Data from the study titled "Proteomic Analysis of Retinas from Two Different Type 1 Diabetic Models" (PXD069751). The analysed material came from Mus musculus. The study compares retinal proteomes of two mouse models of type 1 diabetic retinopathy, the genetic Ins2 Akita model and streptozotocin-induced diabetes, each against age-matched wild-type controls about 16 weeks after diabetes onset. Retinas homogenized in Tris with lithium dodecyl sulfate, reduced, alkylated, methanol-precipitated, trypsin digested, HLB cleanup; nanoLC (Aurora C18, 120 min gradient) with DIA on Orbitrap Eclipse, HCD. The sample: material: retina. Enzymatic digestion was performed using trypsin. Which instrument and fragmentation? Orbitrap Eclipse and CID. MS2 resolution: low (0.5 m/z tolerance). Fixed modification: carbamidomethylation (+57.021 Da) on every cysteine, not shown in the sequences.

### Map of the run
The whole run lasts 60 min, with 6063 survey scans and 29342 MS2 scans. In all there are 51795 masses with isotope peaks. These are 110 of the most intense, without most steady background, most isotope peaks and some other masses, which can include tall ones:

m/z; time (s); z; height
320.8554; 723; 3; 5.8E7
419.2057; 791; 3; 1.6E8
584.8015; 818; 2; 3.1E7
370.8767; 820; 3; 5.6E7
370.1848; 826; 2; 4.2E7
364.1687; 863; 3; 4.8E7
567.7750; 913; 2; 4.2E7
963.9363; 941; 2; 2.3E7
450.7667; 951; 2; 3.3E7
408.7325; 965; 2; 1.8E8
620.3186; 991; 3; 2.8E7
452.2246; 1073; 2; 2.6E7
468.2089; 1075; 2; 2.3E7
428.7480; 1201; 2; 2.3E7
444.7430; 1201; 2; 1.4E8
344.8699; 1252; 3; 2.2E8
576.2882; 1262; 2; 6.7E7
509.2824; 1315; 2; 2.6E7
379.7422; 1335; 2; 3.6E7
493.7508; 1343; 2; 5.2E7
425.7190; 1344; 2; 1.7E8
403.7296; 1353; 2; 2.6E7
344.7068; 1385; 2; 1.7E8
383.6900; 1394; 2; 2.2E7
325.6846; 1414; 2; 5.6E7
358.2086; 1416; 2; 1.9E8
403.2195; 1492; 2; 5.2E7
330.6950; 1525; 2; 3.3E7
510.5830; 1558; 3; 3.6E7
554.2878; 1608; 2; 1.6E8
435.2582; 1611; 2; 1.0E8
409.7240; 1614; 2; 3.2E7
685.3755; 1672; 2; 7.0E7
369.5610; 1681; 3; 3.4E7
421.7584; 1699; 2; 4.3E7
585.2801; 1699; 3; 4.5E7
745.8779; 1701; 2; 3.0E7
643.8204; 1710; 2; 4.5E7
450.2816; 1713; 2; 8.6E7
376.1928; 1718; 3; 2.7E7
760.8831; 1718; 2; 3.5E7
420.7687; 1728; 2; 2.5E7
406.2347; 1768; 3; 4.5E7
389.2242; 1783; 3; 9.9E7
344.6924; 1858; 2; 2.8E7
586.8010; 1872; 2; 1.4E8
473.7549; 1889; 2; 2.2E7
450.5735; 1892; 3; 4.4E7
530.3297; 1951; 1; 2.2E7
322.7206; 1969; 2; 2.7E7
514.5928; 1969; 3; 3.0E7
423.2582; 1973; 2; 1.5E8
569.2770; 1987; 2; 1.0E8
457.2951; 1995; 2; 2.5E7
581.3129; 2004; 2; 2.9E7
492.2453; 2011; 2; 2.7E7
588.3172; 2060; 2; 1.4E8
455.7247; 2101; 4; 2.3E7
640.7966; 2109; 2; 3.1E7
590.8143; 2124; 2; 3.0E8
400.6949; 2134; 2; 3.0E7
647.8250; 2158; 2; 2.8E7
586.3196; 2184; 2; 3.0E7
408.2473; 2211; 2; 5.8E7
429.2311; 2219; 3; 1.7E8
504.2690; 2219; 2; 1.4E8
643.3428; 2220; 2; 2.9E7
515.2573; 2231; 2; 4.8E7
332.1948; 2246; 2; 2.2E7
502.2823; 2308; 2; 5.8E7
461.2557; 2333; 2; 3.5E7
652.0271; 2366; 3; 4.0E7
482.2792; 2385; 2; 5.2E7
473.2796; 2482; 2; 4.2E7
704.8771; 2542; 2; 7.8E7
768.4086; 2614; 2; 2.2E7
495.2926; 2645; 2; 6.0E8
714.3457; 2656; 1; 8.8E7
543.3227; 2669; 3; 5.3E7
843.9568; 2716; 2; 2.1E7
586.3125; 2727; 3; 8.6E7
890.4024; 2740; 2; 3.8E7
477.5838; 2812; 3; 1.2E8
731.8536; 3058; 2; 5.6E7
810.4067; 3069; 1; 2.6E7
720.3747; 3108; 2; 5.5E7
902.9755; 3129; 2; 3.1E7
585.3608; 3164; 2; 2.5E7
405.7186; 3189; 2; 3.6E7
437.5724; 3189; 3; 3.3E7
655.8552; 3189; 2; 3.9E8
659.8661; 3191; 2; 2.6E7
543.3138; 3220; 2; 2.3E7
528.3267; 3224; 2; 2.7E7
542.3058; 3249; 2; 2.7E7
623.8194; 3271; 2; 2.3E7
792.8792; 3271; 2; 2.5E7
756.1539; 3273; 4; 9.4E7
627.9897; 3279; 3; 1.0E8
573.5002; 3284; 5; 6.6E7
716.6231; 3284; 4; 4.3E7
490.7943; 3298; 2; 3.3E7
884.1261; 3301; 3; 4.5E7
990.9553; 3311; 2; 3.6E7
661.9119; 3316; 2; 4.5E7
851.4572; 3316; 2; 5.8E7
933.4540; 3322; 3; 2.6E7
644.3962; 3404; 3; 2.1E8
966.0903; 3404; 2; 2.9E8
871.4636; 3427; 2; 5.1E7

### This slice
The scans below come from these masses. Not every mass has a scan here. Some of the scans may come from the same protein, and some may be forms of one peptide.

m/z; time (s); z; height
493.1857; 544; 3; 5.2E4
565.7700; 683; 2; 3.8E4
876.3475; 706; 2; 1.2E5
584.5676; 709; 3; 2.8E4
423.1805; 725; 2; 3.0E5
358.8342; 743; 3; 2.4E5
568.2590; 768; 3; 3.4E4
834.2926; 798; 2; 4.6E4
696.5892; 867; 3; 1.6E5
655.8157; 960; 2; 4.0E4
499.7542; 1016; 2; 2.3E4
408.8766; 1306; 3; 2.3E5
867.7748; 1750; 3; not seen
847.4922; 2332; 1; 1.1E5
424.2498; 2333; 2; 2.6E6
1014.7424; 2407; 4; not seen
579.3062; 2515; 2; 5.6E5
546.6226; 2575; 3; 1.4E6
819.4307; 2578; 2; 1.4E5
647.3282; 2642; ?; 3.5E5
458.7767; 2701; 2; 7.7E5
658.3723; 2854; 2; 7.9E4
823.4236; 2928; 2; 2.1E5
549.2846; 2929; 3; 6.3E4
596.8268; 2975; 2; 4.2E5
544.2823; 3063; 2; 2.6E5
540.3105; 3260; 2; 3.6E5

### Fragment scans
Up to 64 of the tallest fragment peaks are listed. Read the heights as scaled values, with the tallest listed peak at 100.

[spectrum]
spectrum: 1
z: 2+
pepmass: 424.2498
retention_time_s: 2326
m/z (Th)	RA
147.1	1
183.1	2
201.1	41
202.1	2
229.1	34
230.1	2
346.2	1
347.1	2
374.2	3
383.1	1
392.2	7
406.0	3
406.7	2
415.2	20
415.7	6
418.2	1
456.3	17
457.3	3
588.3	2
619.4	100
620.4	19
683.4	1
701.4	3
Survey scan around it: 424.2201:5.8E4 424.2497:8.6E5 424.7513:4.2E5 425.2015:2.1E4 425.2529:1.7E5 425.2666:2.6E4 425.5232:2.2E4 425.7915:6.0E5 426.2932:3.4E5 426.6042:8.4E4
Interpretation: DLYPVIK - probable, 95%
Source protein: Aldehyde dehydrogenase, dimeric NADP-preferring (Aldh3a1, P47739)
Fragment matches: y5 = 619.4, a2 = 201.1, b2 = 229.1, prec-H2O++ = 415.2, y5 isotope = 620.4, y4 = 456.3, b3 = 392.2, b3-H2O = 374.2, b6 = 701.4, y4 isotope = 457.3, b5 = 588.3, y1 = 147.1, b6-H2O = 683.4

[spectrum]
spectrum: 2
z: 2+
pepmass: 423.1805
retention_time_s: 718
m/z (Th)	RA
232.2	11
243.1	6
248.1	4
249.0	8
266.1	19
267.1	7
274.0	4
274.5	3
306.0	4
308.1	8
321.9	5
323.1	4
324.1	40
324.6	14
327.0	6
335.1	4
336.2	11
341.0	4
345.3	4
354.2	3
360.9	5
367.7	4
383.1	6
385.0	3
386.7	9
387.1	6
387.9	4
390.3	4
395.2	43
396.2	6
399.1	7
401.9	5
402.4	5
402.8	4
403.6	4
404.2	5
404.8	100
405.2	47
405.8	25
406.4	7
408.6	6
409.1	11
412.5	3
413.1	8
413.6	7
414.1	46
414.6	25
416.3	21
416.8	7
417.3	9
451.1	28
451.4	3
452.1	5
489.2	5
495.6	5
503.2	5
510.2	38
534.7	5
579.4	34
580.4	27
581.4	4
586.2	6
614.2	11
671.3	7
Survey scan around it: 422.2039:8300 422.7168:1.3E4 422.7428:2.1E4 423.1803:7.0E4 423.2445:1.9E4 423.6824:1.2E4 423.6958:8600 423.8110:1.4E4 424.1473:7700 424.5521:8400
Interpretation: [-17.0265]-QSHDYGR - secure, 99%
Source protein: Aldehyde dehydrogenase, dimeric NADP-preferring (Aldh3a1, P47739)
Fragment matches: prec-H2O++ = 414.1, y3 = 395.2, y5++ = 324.1, y4 = 510.2, b4 = 451.1, b3 = 336.2, b5 = 614.2, y2 = 232.2, a3 = 308.1, b6 = 671.3, y3 isotope = 396.2

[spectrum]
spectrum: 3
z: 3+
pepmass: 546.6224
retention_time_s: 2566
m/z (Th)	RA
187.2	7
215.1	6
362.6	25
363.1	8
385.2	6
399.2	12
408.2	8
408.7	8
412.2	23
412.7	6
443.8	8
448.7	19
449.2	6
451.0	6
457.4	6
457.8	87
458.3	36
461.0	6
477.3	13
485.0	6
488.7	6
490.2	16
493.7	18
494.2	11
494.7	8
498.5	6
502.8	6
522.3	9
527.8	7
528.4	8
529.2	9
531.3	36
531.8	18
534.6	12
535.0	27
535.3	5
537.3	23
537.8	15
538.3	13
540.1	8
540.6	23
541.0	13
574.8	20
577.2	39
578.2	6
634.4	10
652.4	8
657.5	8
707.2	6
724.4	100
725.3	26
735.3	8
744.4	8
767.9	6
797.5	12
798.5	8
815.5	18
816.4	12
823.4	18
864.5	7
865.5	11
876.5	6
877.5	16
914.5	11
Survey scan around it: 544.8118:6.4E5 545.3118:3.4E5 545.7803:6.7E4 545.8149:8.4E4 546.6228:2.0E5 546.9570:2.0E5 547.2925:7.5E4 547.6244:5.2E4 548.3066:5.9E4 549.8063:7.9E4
Interpretation: EKPLALYVFSNNDK - probable, 90%
Source protein: Aldehyde dehydrogenase, dimeric NADP-preferring (Aldh3a1, P47739)
Fragment matches: y6 = 724.4, b8++ = 457.8, y5 = 577.2, b9++ = 531.3, y6 isotope = 725.3, y6++ = 362.6, prec-H2O+++ = 540.6, y7++ = 412.2, b10++ = 574.8, b8-H2O++ = 448.7, b7 = 815.5, y8++ = 493.7, y7 = 823.4, y4 = 490.2, b7-H2O = 797.5, b7 isotope = 816.4, b7-H2O++ = 399.2, b8 = 914.5, b6-H2O = 634.4, b5-NH3 or b9-H2O++ = 522.3, b7++ = 408.2, b7-H2O isotope = 798.5, b6 = 652.4, y5 isotope = 578.2

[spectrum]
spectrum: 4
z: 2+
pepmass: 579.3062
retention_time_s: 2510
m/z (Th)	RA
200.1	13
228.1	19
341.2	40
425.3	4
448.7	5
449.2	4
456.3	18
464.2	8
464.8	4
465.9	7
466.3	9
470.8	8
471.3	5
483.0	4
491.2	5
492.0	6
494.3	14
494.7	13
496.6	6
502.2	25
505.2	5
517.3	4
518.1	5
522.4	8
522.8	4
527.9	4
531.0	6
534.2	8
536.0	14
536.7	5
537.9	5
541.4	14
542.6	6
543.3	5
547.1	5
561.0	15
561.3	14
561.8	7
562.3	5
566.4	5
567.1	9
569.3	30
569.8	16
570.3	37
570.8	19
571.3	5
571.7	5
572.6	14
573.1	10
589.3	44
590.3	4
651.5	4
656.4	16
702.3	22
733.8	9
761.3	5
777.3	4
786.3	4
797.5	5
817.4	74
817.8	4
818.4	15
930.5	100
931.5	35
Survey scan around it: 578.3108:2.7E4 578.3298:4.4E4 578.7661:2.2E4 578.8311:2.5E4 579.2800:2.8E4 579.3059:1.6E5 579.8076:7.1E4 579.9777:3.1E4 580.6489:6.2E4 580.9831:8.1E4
Interpretation: NLLDLSPEEK - secure, 99%
Source protein: 5,6-dihydroxyindole-2-carboxylic acid oxidase (Tyrp1, P07147)
Fragment matches: y8 = 930.5, y7 = 817.4, y5 = 589.3, b3 = 341.2, prec-H2O++ = 570.3, y8 isotope = 931.5, b5 = 569.3, y4 = 502.2, y6 = 702.3, b2 = 228.1, b4 = 456.3, b6 = 656.4, a2 = 200.1, y9++ = 522.4, y8++ = 465.9, y5 isotope = 590.3

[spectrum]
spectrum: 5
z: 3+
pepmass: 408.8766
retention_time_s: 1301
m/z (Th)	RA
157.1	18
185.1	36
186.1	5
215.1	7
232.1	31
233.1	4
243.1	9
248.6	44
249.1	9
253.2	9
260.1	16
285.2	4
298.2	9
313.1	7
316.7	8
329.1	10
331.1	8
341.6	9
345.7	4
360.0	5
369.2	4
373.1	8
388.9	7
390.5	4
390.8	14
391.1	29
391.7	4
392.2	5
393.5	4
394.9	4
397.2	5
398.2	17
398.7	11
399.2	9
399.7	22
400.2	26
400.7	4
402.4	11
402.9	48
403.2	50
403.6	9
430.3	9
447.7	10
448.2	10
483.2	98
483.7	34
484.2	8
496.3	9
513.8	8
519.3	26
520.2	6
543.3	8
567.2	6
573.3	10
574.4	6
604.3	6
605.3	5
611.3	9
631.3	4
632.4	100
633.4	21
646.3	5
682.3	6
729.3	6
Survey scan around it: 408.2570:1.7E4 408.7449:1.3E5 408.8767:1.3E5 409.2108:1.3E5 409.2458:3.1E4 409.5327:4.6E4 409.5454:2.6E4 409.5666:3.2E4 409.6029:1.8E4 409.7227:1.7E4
Interpretation: CVAVIADSRPH - secure, 99%
Source protein: 5,6-dihydroxyindole-2-carboxylic acid oxidase (Tyrp1, P07147)
Fragment matches: y9++ = 483.2, prec-H2O+++ = 403.2, y4++ = 248.6, a2 = 232.1, y3-H2O = 391.1, b8-H2O++ = 399.7, y7++ = 398.2, b2 = 260.1, y8++ = 447.7, y5 = 611.3, y4 = 496.3, y6++ = 341.6, y2 = 253.2, b4 = 430.3, b3 = 331.1, b5 = 543.3, b7 = 729.3, y6 = 682.3

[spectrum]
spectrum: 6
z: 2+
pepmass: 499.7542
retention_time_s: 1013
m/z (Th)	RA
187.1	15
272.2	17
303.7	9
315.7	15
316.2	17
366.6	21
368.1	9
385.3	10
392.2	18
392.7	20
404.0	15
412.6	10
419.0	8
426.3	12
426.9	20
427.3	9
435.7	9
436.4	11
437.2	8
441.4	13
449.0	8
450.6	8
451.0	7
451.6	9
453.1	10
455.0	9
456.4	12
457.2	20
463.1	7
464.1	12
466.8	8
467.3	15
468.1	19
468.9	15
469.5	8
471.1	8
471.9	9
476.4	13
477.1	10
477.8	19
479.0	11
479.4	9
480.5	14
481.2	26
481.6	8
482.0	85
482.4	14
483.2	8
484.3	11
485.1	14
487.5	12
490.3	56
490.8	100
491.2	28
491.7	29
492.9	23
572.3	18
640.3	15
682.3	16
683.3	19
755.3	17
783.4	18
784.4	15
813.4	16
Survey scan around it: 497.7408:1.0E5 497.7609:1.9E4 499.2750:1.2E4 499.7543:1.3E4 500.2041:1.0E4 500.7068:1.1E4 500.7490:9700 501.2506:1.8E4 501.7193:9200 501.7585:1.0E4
Interpretation: GQGALDPGGAR - probable, 90%
Source protein: Chromobox protein homolog 8 (Cbx8, Q9QXV1)
Fragment matches: prec-H2O++ = 490.8, y5 = 457.2, y6 = 572.3, y9 = 813.4, y10++ = 471.1

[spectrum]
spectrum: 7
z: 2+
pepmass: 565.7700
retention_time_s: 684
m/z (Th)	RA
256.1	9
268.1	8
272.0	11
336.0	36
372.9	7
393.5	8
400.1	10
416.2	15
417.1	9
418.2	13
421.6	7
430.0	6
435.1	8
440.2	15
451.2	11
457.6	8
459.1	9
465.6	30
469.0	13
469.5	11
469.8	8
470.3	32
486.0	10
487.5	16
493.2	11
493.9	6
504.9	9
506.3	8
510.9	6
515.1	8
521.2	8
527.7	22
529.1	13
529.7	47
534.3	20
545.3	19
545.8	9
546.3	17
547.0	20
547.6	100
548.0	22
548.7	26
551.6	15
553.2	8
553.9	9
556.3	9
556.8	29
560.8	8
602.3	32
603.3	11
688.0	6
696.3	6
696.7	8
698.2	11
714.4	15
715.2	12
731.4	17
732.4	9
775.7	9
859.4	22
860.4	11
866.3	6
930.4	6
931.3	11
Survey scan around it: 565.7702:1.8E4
Interpretation: AEAQEGEPTAK - secure, 99%
Source protein: Peptidyl-prolyl cis-trans isomerase E (Ppie, Q9QZH3)
Fragment matches: y6 = 602.3, y9++ = 465.6, prec-H2O++ = 556.8, y8 = 859.4, y5 = 545.3, y7 = 731.4, y4 = 416.2, y7-NH3 = 714.4, b5 = 529.1, y6 isotope = 603.3, b7-NH3 = 698.2, y8 isotope = 860.4, b3 = 272.0, b4 = 400.1, y7 isotope = 732.4, y10-H2O++ = 521.2, y9 = 930.4

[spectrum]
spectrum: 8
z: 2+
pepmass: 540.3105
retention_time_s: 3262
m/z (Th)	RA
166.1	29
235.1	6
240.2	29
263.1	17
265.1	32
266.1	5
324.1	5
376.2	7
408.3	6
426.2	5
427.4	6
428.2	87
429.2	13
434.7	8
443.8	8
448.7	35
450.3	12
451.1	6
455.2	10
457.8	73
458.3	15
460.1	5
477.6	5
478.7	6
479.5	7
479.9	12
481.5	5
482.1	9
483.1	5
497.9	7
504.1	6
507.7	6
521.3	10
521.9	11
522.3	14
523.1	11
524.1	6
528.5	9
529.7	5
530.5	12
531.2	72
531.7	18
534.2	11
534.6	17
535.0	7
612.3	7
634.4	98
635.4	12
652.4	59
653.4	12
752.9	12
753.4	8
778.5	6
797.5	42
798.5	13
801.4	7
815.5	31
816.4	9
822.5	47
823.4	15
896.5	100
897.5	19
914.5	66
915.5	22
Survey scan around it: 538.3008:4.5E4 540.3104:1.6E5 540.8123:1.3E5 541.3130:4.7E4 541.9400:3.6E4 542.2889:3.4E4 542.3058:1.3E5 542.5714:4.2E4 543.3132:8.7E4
Relative to scan 3, this peptide measures about 558.24 Da lighter. Shared peaks include that scan's b6, b7, b8 and b8++. Moved by the same mass: that scan's y6 to 166.1 (y1 here), y7 to 265.1 (y2 here).
Interpretation: EKPLALYVF - secure, 99%
Source protein: Aldehyde dehydrogenase, dimeric NADP-preferring (Aldh3a1, P47739) (or a close relative)
Fragment matches: b8-H2O = 896.5, b6-H2O = 634.4, y3 = 428.2, b8++ = 457.8, prec-H2O++ = 531.2, b8 = 914.5, b6 = 652.4, y7 = 822.5, b7-H2O = 797.5, y2 = 265.1, b7 = 815.5, b2-H2O = 240.2, y1 = 166.1, b8 isotope = 915.5, y7 isotope = 823.4, b5-NH3 = 522.3, y3 isotope = 429.2, b4-H2O = 450.3, b6 isotope = 653.4, b5-H2O = 521.3, b7 isotope = 816.4, y5 = 612.3

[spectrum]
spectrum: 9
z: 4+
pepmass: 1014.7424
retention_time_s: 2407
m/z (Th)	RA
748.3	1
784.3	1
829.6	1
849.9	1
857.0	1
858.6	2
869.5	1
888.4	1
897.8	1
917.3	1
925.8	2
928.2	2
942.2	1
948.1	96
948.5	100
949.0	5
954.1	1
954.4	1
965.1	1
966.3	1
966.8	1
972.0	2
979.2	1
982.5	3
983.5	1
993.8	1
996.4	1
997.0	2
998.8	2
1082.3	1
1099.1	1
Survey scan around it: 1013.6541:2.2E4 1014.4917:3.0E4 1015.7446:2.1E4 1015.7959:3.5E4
Interpretation: no confident match

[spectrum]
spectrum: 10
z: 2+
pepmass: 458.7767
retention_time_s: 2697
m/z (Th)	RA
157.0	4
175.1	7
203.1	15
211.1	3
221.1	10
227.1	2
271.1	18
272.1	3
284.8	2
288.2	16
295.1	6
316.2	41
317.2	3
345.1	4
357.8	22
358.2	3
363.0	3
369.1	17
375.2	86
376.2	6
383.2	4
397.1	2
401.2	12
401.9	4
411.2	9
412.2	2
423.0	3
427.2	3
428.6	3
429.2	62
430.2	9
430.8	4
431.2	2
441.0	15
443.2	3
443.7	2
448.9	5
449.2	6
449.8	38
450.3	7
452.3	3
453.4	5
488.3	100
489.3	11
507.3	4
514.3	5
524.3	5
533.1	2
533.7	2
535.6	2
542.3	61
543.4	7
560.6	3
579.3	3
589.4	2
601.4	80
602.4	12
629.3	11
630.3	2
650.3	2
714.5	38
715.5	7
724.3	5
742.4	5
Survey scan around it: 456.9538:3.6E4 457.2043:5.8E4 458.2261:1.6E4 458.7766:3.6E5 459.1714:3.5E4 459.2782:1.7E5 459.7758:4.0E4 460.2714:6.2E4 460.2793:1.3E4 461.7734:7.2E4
Interpretation: SDILLSLR - secure, 99%
Source protein: Beta-crystallin B3 (Crybb3, Q9JJU9)
Fragment matches: y4 = 488.3, y3 = 375.2, y5 = 601.4, b4 = 429.2, b5 = 542.3, b3 = 316.2, prec-H2O++ = 449.8, y6 = 714.5, y6++ = 357.8, y2-NH3 = 271.1, y2 or a3 = 288.2, b2 = 203.1, y5 isotope = 602.4, b6 = 629.3, y4 isotope = 489.3, b4 isotope = 430.2, b4-H2O = 411.2, y6 isotope = 715.5, b5 isotope = 543.4, y3 isotope = 376.2, b5-H2O = 524.3, b7 = 742.4, b7-H2O = 724.3, a5 = 514.3, y3-NH3 = 358.2, b4-H2O isotope = 412.2, b6 isotope = 630.3

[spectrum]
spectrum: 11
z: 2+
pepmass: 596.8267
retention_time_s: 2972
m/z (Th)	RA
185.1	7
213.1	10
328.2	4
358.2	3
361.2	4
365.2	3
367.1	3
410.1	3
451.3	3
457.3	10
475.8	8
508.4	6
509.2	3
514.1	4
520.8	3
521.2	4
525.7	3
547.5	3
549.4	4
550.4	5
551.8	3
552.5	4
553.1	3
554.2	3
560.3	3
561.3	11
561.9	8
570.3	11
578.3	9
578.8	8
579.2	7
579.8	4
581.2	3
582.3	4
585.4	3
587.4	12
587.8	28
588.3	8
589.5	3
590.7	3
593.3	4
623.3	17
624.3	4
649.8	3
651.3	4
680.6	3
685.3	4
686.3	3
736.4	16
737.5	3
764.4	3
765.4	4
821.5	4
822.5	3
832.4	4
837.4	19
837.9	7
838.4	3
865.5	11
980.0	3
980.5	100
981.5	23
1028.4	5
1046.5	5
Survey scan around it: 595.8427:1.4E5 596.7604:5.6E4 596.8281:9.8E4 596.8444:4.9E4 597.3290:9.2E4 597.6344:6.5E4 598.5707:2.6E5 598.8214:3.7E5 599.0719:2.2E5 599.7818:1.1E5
Interpretation: VLDEIDFTIK - secure, 99%
Source protein: Aldehyde dehydrogenase, dimeric NADP-preferring (Aldh3a1, P47739)
Fragment matches: y8 = 980.5, prec-H2O++ = 587.8, y8 isotope = 981.5, y5 = 623.3, y6 = 736.4, b5 = 570.3, y7 = 865.5, b4 = 457.3, b2 = 213.1, a2 = 185.1, y4 = 508.4, b9 = 1046.5, b7 = 832.4, b3 = 328.2, y5 isotope = 624.3, y3 = 361.2, b6 = 685.3, y6 isotope = 737.5

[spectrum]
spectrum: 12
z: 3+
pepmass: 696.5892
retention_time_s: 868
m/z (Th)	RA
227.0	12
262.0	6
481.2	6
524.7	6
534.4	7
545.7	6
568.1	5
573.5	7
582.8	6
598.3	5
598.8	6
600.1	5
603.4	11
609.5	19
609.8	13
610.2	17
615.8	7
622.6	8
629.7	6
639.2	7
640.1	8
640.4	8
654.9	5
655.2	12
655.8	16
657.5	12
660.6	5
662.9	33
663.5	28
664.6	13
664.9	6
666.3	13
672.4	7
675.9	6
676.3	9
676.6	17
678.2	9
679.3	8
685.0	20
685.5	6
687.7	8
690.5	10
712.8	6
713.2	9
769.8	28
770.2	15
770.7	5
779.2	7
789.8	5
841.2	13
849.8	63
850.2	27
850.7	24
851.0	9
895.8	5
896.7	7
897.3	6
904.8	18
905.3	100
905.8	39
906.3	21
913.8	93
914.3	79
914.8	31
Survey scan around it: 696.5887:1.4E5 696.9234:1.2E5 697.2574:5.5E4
Interpretation: TCQCNDNFSGHNCGTCR - secure, 99%
Source protein: 5,6-dihydroxyindole-2-carboxylic acid oxidase (Tyrp1, P07147)
Fragment matches: y15++ = 913.8, y14++ = 849.8, y16+++ = 662.9, y13++ = 769.8, y11++ = 655.8, y15+++ = 609.8, prec-H2O+++ = 690.5, y12++ = 713.2, b6 = 779.2, y9++ = 524.7, y8++ = 481.2, b2 = 262.0, y10++ = 598.3

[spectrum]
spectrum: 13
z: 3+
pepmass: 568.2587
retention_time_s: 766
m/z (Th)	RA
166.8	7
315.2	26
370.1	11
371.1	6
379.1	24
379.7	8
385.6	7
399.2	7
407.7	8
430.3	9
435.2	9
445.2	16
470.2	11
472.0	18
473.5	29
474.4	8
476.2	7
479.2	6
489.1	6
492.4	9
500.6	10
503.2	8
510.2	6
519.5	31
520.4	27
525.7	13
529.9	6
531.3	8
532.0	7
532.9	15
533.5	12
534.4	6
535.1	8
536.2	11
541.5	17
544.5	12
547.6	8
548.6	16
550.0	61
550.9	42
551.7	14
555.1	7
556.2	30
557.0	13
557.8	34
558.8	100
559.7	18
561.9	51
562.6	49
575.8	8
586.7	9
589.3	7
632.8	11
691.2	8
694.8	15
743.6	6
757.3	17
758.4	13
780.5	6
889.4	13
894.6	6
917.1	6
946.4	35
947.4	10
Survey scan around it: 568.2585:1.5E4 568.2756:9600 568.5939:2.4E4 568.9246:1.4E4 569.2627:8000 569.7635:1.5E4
Interpretation: CRPNTQGPTCSEPAK - probable, 90%
Source protein: Laminin subunit alpha-5 (Lama5, Q61001)
Fragment matches: prec-H2O+++ = 562.6, y9 = 946.4, y9++ = 473.5, y3 = 315.2, b6++ = 379.1, b6 = 757.3, y8++ = 445.2, b12++ = 694.8, y8 = 889.4, y9 isotope = 947.4, b10++ = 586.7, b7++ = 407.7, y5 = 531.3, y6 = 691.2, b4-H2O = 510.2

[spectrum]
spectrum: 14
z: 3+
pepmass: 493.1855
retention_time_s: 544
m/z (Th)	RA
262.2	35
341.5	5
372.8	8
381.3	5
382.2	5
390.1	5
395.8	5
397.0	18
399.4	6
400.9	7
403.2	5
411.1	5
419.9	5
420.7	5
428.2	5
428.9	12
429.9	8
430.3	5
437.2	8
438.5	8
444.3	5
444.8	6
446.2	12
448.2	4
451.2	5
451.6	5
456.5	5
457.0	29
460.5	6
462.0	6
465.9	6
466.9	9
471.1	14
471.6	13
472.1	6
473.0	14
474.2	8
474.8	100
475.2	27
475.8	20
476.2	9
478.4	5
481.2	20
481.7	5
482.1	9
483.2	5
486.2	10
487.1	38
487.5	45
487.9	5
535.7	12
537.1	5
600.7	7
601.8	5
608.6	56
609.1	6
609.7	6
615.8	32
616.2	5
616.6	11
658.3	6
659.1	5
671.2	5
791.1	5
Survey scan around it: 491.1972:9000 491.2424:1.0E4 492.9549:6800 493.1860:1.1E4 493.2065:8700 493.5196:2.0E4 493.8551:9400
Interpretation: CSCESPDHQDSR - secure, 99%
Source protein: Melan-A (Mlana, Q2TA50)
Fragment matches: b10++ = 608.6, b8++ = 487.1, y2 = 262.2, y10++ = 615.8, y8++ = 471.1, y9++ = 535.7, b4 = 537.1

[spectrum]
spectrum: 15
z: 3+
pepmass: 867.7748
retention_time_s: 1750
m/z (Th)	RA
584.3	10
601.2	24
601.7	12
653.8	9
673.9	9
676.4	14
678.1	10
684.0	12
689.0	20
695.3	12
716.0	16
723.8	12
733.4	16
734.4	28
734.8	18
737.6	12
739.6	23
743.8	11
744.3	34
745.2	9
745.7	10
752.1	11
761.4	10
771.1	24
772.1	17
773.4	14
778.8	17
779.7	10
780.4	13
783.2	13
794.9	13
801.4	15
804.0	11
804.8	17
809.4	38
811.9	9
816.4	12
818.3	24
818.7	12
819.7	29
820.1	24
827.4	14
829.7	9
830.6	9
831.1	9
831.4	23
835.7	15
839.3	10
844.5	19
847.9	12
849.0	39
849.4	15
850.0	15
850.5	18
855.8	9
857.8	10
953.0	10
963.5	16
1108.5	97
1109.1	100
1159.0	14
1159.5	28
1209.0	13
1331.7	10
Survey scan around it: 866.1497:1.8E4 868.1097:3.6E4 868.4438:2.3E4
Interpretation: ANVTPQSSSELRPTTTAALGSGQEAK - probable, 90%
Source protein: 1-phosphatidylinositol 4,5-bisphosphate phosphodiesterase (Plcb4, Q91UZ1)
Fragment matches: y22++ = 1108.5, y15++ = 744.3, b14++ = 734.8, b19++ = 963.5, y7 = 676.4, y23++ = 1159.0, y14 = 1331.7

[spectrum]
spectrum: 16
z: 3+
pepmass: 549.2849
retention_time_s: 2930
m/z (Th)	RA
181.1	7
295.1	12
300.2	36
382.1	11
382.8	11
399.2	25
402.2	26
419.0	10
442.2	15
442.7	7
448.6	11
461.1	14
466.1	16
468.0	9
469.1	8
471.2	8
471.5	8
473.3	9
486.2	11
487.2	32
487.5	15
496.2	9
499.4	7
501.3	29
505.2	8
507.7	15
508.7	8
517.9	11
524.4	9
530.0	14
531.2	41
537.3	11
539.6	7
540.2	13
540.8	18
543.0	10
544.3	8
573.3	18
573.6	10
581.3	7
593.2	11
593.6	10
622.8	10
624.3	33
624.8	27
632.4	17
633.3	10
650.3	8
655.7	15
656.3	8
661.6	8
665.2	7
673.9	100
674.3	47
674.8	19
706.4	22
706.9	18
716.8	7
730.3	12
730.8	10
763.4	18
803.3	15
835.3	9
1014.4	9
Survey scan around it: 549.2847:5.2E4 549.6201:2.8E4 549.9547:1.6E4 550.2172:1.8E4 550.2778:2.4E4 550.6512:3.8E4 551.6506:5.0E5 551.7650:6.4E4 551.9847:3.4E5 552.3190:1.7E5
Interpretation: DAIVSTQPAMMVNLR - secure, 99%
Source protein: Phospholipid transfer protein C2CD2L (C2cd2l, Q80X80)
Fragment matches: y12++ = 673.9, b3 = 300.2, y11++ = 624.3, y4 = 501.3, y3 = 402.2, b4 = 399.2, b11++ = 573.3, y6 = 763.4, y5 = 632.4, b10++ = 507.7, b9++ = 442.2, y13++ = 730.3, b5 = 486.2, b12++ = 622.8, y10++ = 581.3

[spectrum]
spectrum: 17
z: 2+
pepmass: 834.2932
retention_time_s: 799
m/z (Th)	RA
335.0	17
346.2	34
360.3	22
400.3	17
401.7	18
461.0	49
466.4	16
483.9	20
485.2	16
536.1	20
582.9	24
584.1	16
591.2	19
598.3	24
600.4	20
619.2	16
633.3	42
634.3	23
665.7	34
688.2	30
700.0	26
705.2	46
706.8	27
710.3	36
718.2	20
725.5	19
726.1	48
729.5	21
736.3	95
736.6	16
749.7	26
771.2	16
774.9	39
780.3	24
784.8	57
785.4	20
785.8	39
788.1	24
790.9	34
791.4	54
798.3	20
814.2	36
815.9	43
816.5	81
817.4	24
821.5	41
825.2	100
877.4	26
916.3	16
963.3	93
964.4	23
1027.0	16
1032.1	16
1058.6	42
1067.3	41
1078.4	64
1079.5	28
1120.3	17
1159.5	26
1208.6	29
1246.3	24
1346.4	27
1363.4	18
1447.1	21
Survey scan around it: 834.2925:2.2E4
Interpretation: DDDDEDGDGDADGATGK - secure, 99%
Source protein: Methionine aminopeptidase 2 (Metap2, O08663)
Fragment matches: prec-H2O++ = 825.2, y11 = 963.3, y12 = 1078.4, y9 = 791.4, b4 = 461.0, b6 = 705.2, b3 = 346.2, b6-NH3 = 688.2, y12 isotope = 1079.5, y11 isotope = 964.4, b14 = 1363.4, b11 = 1120.3, b9-H2O = 916.3, y7 = 619.2

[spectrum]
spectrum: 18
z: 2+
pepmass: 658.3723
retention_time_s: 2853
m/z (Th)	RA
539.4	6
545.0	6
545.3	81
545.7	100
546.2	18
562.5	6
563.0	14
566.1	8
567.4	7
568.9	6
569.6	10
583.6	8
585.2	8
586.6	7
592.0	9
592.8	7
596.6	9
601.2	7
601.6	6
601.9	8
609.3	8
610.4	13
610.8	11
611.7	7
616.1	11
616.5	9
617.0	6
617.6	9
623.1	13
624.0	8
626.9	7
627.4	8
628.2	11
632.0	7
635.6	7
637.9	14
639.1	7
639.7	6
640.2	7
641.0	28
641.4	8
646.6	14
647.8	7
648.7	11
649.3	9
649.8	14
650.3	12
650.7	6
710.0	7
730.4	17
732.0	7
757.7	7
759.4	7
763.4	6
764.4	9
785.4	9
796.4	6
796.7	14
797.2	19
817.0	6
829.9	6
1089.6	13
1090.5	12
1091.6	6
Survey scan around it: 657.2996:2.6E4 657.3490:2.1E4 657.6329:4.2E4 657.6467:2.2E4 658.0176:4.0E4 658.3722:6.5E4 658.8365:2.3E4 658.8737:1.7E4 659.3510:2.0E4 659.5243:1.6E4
Interpretation: ILPLDGLQAGYR - uncertain, 45% or something unlisted - uncertain, 55%
Source protein: 1-phosphatidylinositol 4,5-bisphosphate phosphodiesterase (Plcb4, Q91UZ1), if the peptide is right
Fragment matches: y10++ = 545.7, y10 = 1089.6, prec-H2O++ = 649.3, y7 = 764.4, b6 = 609.3

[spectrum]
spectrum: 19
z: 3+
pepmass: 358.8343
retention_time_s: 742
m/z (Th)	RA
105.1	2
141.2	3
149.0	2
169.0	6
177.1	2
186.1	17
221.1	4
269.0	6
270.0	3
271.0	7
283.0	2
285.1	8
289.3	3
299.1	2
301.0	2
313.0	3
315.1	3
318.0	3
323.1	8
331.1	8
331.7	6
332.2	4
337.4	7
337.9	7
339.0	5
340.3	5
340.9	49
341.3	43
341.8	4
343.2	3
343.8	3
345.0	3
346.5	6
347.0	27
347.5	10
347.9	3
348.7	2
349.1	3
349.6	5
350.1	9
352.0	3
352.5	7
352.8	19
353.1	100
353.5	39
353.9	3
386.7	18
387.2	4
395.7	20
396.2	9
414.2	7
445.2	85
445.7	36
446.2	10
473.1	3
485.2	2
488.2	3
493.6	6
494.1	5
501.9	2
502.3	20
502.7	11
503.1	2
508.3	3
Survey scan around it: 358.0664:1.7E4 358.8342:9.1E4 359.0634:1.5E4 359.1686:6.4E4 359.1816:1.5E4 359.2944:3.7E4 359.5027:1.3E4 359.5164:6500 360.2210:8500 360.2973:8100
Interpretation: ANVEHM[+15.9949]TEK - probable, 95%
Source protein: ATP-dependent 6-phosphofructokinase, liver type (Pfkl, P12382)
Fragment matches: prec-H2O+++ = 353.1, y7++ = 445.2, b6-H2O++ = 340.9, y8++ = 502.3, y6++ = 395.7, y6-H2O++ = 386.7, b2 = 186.1, b6++ = 350.1, y5++ = 331.1, b3 = 285.1, b4 = 414.2

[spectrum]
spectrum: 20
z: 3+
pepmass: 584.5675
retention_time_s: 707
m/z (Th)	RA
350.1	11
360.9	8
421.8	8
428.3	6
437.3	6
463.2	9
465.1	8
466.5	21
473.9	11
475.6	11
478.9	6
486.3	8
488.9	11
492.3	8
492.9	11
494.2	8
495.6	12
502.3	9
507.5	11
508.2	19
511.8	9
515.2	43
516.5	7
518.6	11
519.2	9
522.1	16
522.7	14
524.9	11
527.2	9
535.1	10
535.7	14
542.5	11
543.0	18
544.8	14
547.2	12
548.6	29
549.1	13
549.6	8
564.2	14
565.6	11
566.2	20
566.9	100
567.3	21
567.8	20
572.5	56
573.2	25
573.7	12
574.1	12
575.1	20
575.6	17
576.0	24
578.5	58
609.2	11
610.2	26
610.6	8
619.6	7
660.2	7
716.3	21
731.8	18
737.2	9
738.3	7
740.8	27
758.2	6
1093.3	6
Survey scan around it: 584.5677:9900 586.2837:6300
Interpretation: SGCTEDSGGGQGSGGGEPR - probable, 90%
Source protein: IMP dehydrogenase (Impdh1, F6XXH9)
Fragment matches: prec-H2O+++ = 578.5, y6 = 572.5, y5 = 515.2, b17++ = 740.8, y8 = 716.3, y12++ = 508.2, b12++ = 547.2, b11++ = 518.6, y14++ = 609.2, b5 = 535.1, b7 = 737.2, b12 = 1093.3

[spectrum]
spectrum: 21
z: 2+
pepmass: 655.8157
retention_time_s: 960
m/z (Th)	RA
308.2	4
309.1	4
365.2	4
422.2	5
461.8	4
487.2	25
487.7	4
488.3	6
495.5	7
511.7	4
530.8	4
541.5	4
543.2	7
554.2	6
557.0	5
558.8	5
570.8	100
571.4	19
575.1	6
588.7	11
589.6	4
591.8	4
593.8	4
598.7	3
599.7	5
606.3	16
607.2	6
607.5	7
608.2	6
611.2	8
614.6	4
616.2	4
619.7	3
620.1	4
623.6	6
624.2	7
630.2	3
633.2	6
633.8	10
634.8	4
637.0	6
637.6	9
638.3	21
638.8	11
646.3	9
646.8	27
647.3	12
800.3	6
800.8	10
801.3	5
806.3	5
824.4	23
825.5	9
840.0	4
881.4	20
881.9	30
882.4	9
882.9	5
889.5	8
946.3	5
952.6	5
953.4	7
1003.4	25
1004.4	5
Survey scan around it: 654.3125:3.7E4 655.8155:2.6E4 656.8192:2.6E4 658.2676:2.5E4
Interpretation: VAHGGTWDQPSR - secure, 99%
Source protein: Aldehyde dehydrogenase, dimeric NADP-preferring (Aldh3a1, P47739)
Fragment matches: y10++ = 570.8, prec-H2O++ = 646.8, y9 = 1003.4, y4 = 487.2, b8 = 824.4, y11++ = 606.3, b8 isotope = 825.5, y7 = 889.5, y9 isotope = 1004.4, b5 = 422.2, b9 = 952.6, b8-H2O = 806.3, b3 = 308.2, b4 = 365.2

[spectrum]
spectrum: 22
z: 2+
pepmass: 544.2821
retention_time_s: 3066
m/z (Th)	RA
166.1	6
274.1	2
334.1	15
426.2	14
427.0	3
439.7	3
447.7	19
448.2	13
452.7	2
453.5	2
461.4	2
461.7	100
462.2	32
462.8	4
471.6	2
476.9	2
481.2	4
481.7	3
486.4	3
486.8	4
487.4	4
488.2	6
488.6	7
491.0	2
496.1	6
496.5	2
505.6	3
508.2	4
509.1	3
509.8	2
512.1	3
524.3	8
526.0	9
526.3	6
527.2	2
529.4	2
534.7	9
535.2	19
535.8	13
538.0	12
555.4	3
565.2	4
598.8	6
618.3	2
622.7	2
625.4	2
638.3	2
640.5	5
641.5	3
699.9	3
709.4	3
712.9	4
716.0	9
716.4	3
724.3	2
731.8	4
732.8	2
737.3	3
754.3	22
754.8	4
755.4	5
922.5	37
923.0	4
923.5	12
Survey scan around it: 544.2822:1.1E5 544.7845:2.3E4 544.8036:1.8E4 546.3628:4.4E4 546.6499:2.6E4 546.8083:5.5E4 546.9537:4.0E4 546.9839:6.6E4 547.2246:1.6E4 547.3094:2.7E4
Interpretation: LHLFENPAF - secure, 99%
Source protein: Beta-crystallin B3 (Crybb3, Q9JJU9)
Fragment matches: b8++ = 461.7, b8 = 922.5, b6 = 754.3, prec-H2O++ = 535.2, y3 = 334.1, b7++ = 426.2, y4 = 448.2, y1 = 166.1, b5 = 640.5, b5 isotope = 641.5, b6-NH3 = 737.3, y6 = 724.3

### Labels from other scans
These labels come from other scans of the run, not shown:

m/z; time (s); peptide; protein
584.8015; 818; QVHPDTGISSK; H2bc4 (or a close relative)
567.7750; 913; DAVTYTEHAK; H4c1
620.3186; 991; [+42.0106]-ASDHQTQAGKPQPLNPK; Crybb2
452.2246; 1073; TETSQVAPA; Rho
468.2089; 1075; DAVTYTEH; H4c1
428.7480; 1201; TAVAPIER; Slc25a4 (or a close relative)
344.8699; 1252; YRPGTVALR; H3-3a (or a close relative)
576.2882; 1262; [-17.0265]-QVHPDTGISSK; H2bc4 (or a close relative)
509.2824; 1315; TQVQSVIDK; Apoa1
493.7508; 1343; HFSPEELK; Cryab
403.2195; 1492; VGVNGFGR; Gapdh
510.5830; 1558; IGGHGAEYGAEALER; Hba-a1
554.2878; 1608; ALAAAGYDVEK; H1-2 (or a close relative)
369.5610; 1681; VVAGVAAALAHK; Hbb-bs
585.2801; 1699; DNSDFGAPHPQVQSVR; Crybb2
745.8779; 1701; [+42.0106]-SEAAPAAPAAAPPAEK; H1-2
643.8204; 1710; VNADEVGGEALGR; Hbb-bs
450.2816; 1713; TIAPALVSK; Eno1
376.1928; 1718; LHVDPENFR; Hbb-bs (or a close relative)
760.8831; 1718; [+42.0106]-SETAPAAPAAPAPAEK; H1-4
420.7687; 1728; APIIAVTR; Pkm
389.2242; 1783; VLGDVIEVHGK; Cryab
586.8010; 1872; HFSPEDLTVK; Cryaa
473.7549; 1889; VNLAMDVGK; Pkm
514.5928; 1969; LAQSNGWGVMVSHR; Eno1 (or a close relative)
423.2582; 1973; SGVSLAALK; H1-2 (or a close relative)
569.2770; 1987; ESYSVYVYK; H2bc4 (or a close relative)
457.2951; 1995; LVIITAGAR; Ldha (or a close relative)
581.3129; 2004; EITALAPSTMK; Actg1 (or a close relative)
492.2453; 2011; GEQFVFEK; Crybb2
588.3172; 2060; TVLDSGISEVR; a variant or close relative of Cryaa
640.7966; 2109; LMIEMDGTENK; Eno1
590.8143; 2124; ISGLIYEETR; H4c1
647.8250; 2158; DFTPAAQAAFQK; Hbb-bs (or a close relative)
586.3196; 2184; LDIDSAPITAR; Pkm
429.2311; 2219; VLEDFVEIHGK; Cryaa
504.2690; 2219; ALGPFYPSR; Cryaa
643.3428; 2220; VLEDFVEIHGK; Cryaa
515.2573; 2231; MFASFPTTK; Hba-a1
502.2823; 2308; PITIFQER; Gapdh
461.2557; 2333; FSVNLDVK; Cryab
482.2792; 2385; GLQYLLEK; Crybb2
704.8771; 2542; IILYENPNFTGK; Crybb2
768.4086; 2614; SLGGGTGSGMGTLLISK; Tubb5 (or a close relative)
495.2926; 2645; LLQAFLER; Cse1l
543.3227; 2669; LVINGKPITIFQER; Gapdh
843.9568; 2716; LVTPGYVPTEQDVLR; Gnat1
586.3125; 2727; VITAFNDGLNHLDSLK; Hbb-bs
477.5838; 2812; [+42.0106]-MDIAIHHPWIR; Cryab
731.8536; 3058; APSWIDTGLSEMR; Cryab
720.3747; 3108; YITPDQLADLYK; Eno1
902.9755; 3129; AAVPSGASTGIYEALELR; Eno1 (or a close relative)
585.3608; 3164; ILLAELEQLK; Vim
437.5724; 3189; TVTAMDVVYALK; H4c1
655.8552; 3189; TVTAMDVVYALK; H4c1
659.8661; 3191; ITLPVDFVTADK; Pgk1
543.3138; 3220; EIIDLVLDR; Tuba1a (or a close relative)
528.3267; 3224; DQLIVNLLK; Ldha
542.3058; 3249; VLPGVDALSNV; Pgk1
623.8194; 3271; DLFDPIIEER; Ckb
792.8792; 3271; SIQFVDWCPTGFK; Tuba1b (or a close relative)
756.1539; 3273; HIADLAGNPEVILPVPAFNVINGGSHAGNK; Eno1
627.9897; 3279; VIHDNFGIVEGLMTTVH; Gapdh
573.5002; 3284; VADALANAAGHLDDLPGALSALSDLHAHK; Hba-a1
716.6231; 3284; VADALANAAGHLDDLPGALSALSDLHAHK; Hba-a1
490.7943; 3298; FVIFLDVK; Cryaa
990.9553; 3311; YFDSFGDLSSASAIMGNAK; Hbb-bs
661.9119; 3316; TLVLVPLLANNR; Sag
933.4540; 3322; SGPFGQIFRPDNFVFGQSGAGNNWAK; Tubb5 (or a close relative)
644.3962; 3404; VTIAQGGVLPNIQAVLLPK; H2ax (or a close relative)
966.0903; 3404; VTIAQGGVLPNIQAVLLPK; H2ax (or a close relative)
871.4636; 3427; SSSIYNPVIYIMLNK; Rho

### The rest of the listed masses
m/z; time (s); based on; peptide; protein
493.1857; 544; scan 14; CSCESPDHQDSR; Mlana
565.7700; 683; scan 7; AEAQEGEPTAK; Ppie
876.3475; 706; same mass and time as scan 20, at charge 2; SGCTEDSGGGQGSGGGEPR; Impdh1
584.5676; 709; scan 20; SGCTEDSGGGQGSGGGEPR; Impdh1
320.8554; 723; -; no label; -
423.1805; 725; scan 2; [-17.0265]-QSHDYGR; Aldh3a1
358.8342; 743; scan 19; ANVEHM[+15.9949]TEK; Pfkl
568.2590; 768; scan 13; CRPNTQGPTCSEPAK; Lama5
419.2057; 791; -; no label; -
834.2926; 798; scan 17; DDDDEDGDGDADGATGK; Metap2
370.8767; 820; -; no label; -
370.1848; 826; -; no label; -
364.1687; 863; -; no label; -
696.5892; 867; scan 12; TCQCNDNFSGHNCGTCR; Tyrp1
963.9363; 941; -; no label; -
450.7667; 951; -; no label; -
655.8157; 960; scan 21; VAHGGTWDQPSR; Aldh3a1
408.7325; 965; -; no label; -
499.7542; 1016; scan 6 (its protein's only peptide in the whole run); GQGALDPGGAR; Cbx8 (rests on one peptide)
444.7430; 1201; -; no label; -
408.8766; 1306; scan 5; CVAVIADSRPH; Tyrp1
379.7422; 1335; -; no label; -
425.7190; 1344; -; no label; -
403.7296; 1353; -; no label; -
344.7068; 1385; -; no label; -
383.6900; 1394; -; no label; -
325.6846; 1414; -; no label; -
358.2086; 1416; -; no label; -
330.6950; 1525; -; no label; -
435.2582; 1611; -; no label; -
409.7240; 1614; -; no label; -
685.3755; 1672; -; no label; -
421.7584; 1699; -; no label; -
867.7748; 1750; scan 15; ANVTPQSSSELRPTTTAALGSGQEAK; Plcb4
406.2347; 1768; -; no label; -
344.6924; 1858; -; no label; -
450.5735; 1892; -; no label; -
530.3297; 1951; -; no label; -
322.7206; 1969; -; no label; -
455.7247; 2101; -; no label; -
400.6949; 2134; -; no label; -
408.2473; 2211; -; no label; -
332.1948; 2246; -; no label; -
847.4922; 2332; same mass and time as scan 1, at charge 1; DLYPVIK; Aldh3a1
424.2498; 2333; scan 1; DLYPVIK; Aldh3a1
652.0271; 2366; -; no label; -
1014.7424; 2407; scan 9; no label; -
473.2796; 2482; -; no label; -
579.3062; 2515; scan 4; NLLDLSPEEK; Tyrp1
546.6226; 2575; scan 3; EKPLALYVFSNNDK; Aldh3a1
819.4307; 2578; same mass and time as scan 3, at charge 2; EKPLALYVFSNNDK; Aldh3a1
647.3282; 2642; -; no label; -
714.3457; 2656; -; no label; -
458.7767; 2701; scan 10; SDILLSLR; Crybb3
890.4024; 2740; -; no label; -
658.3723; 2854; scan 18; ILPLDGLQAGYR (only a guess); Plcb4, if the peptide is right
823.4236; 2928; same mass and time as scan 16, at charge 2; DAIVSTQPAMMVNLR; C2cd2l
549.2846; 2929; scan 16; DAIVSTQPAMMVNLR; C2cd2l
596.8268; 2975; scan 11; VLDEIDFTIK; Aldh3a1
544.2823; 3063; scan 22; LHLFENPAF; Crybb3
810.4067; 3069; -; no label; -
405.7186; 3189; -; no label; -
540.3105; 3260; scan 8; EKPLALYVF; Aldh3a1 (or a close relative)
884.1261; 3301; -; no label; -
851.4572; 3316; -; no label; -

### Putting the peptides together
- Scans 1, 2, 3, 8, 11 and 21: 6 peptides of Aldehyde dehydrogenase, dimeric NADP-preferring (Aldh3a1, P47739). These scans cover residues 67-76, 161-167, 278-284, 303-314 and 359-372 of its 453 residues. 1 of the peptides could also come from a close relative.
- Scans 4, 5 and 12: 3 peptides of 5,6-dihydroxyindole-2-carboxylic acid oxidase (Tyrp1, P07147). These scans cover residues 65-75, 98-114 and 132-141 of its 537 residues.
- Scans 10 and 22: 2 peptides of Beta-crystallin B3 (Crybb3, Q9JJU9). These scans cover residues 98-105 and 116-124 of its 211 residues.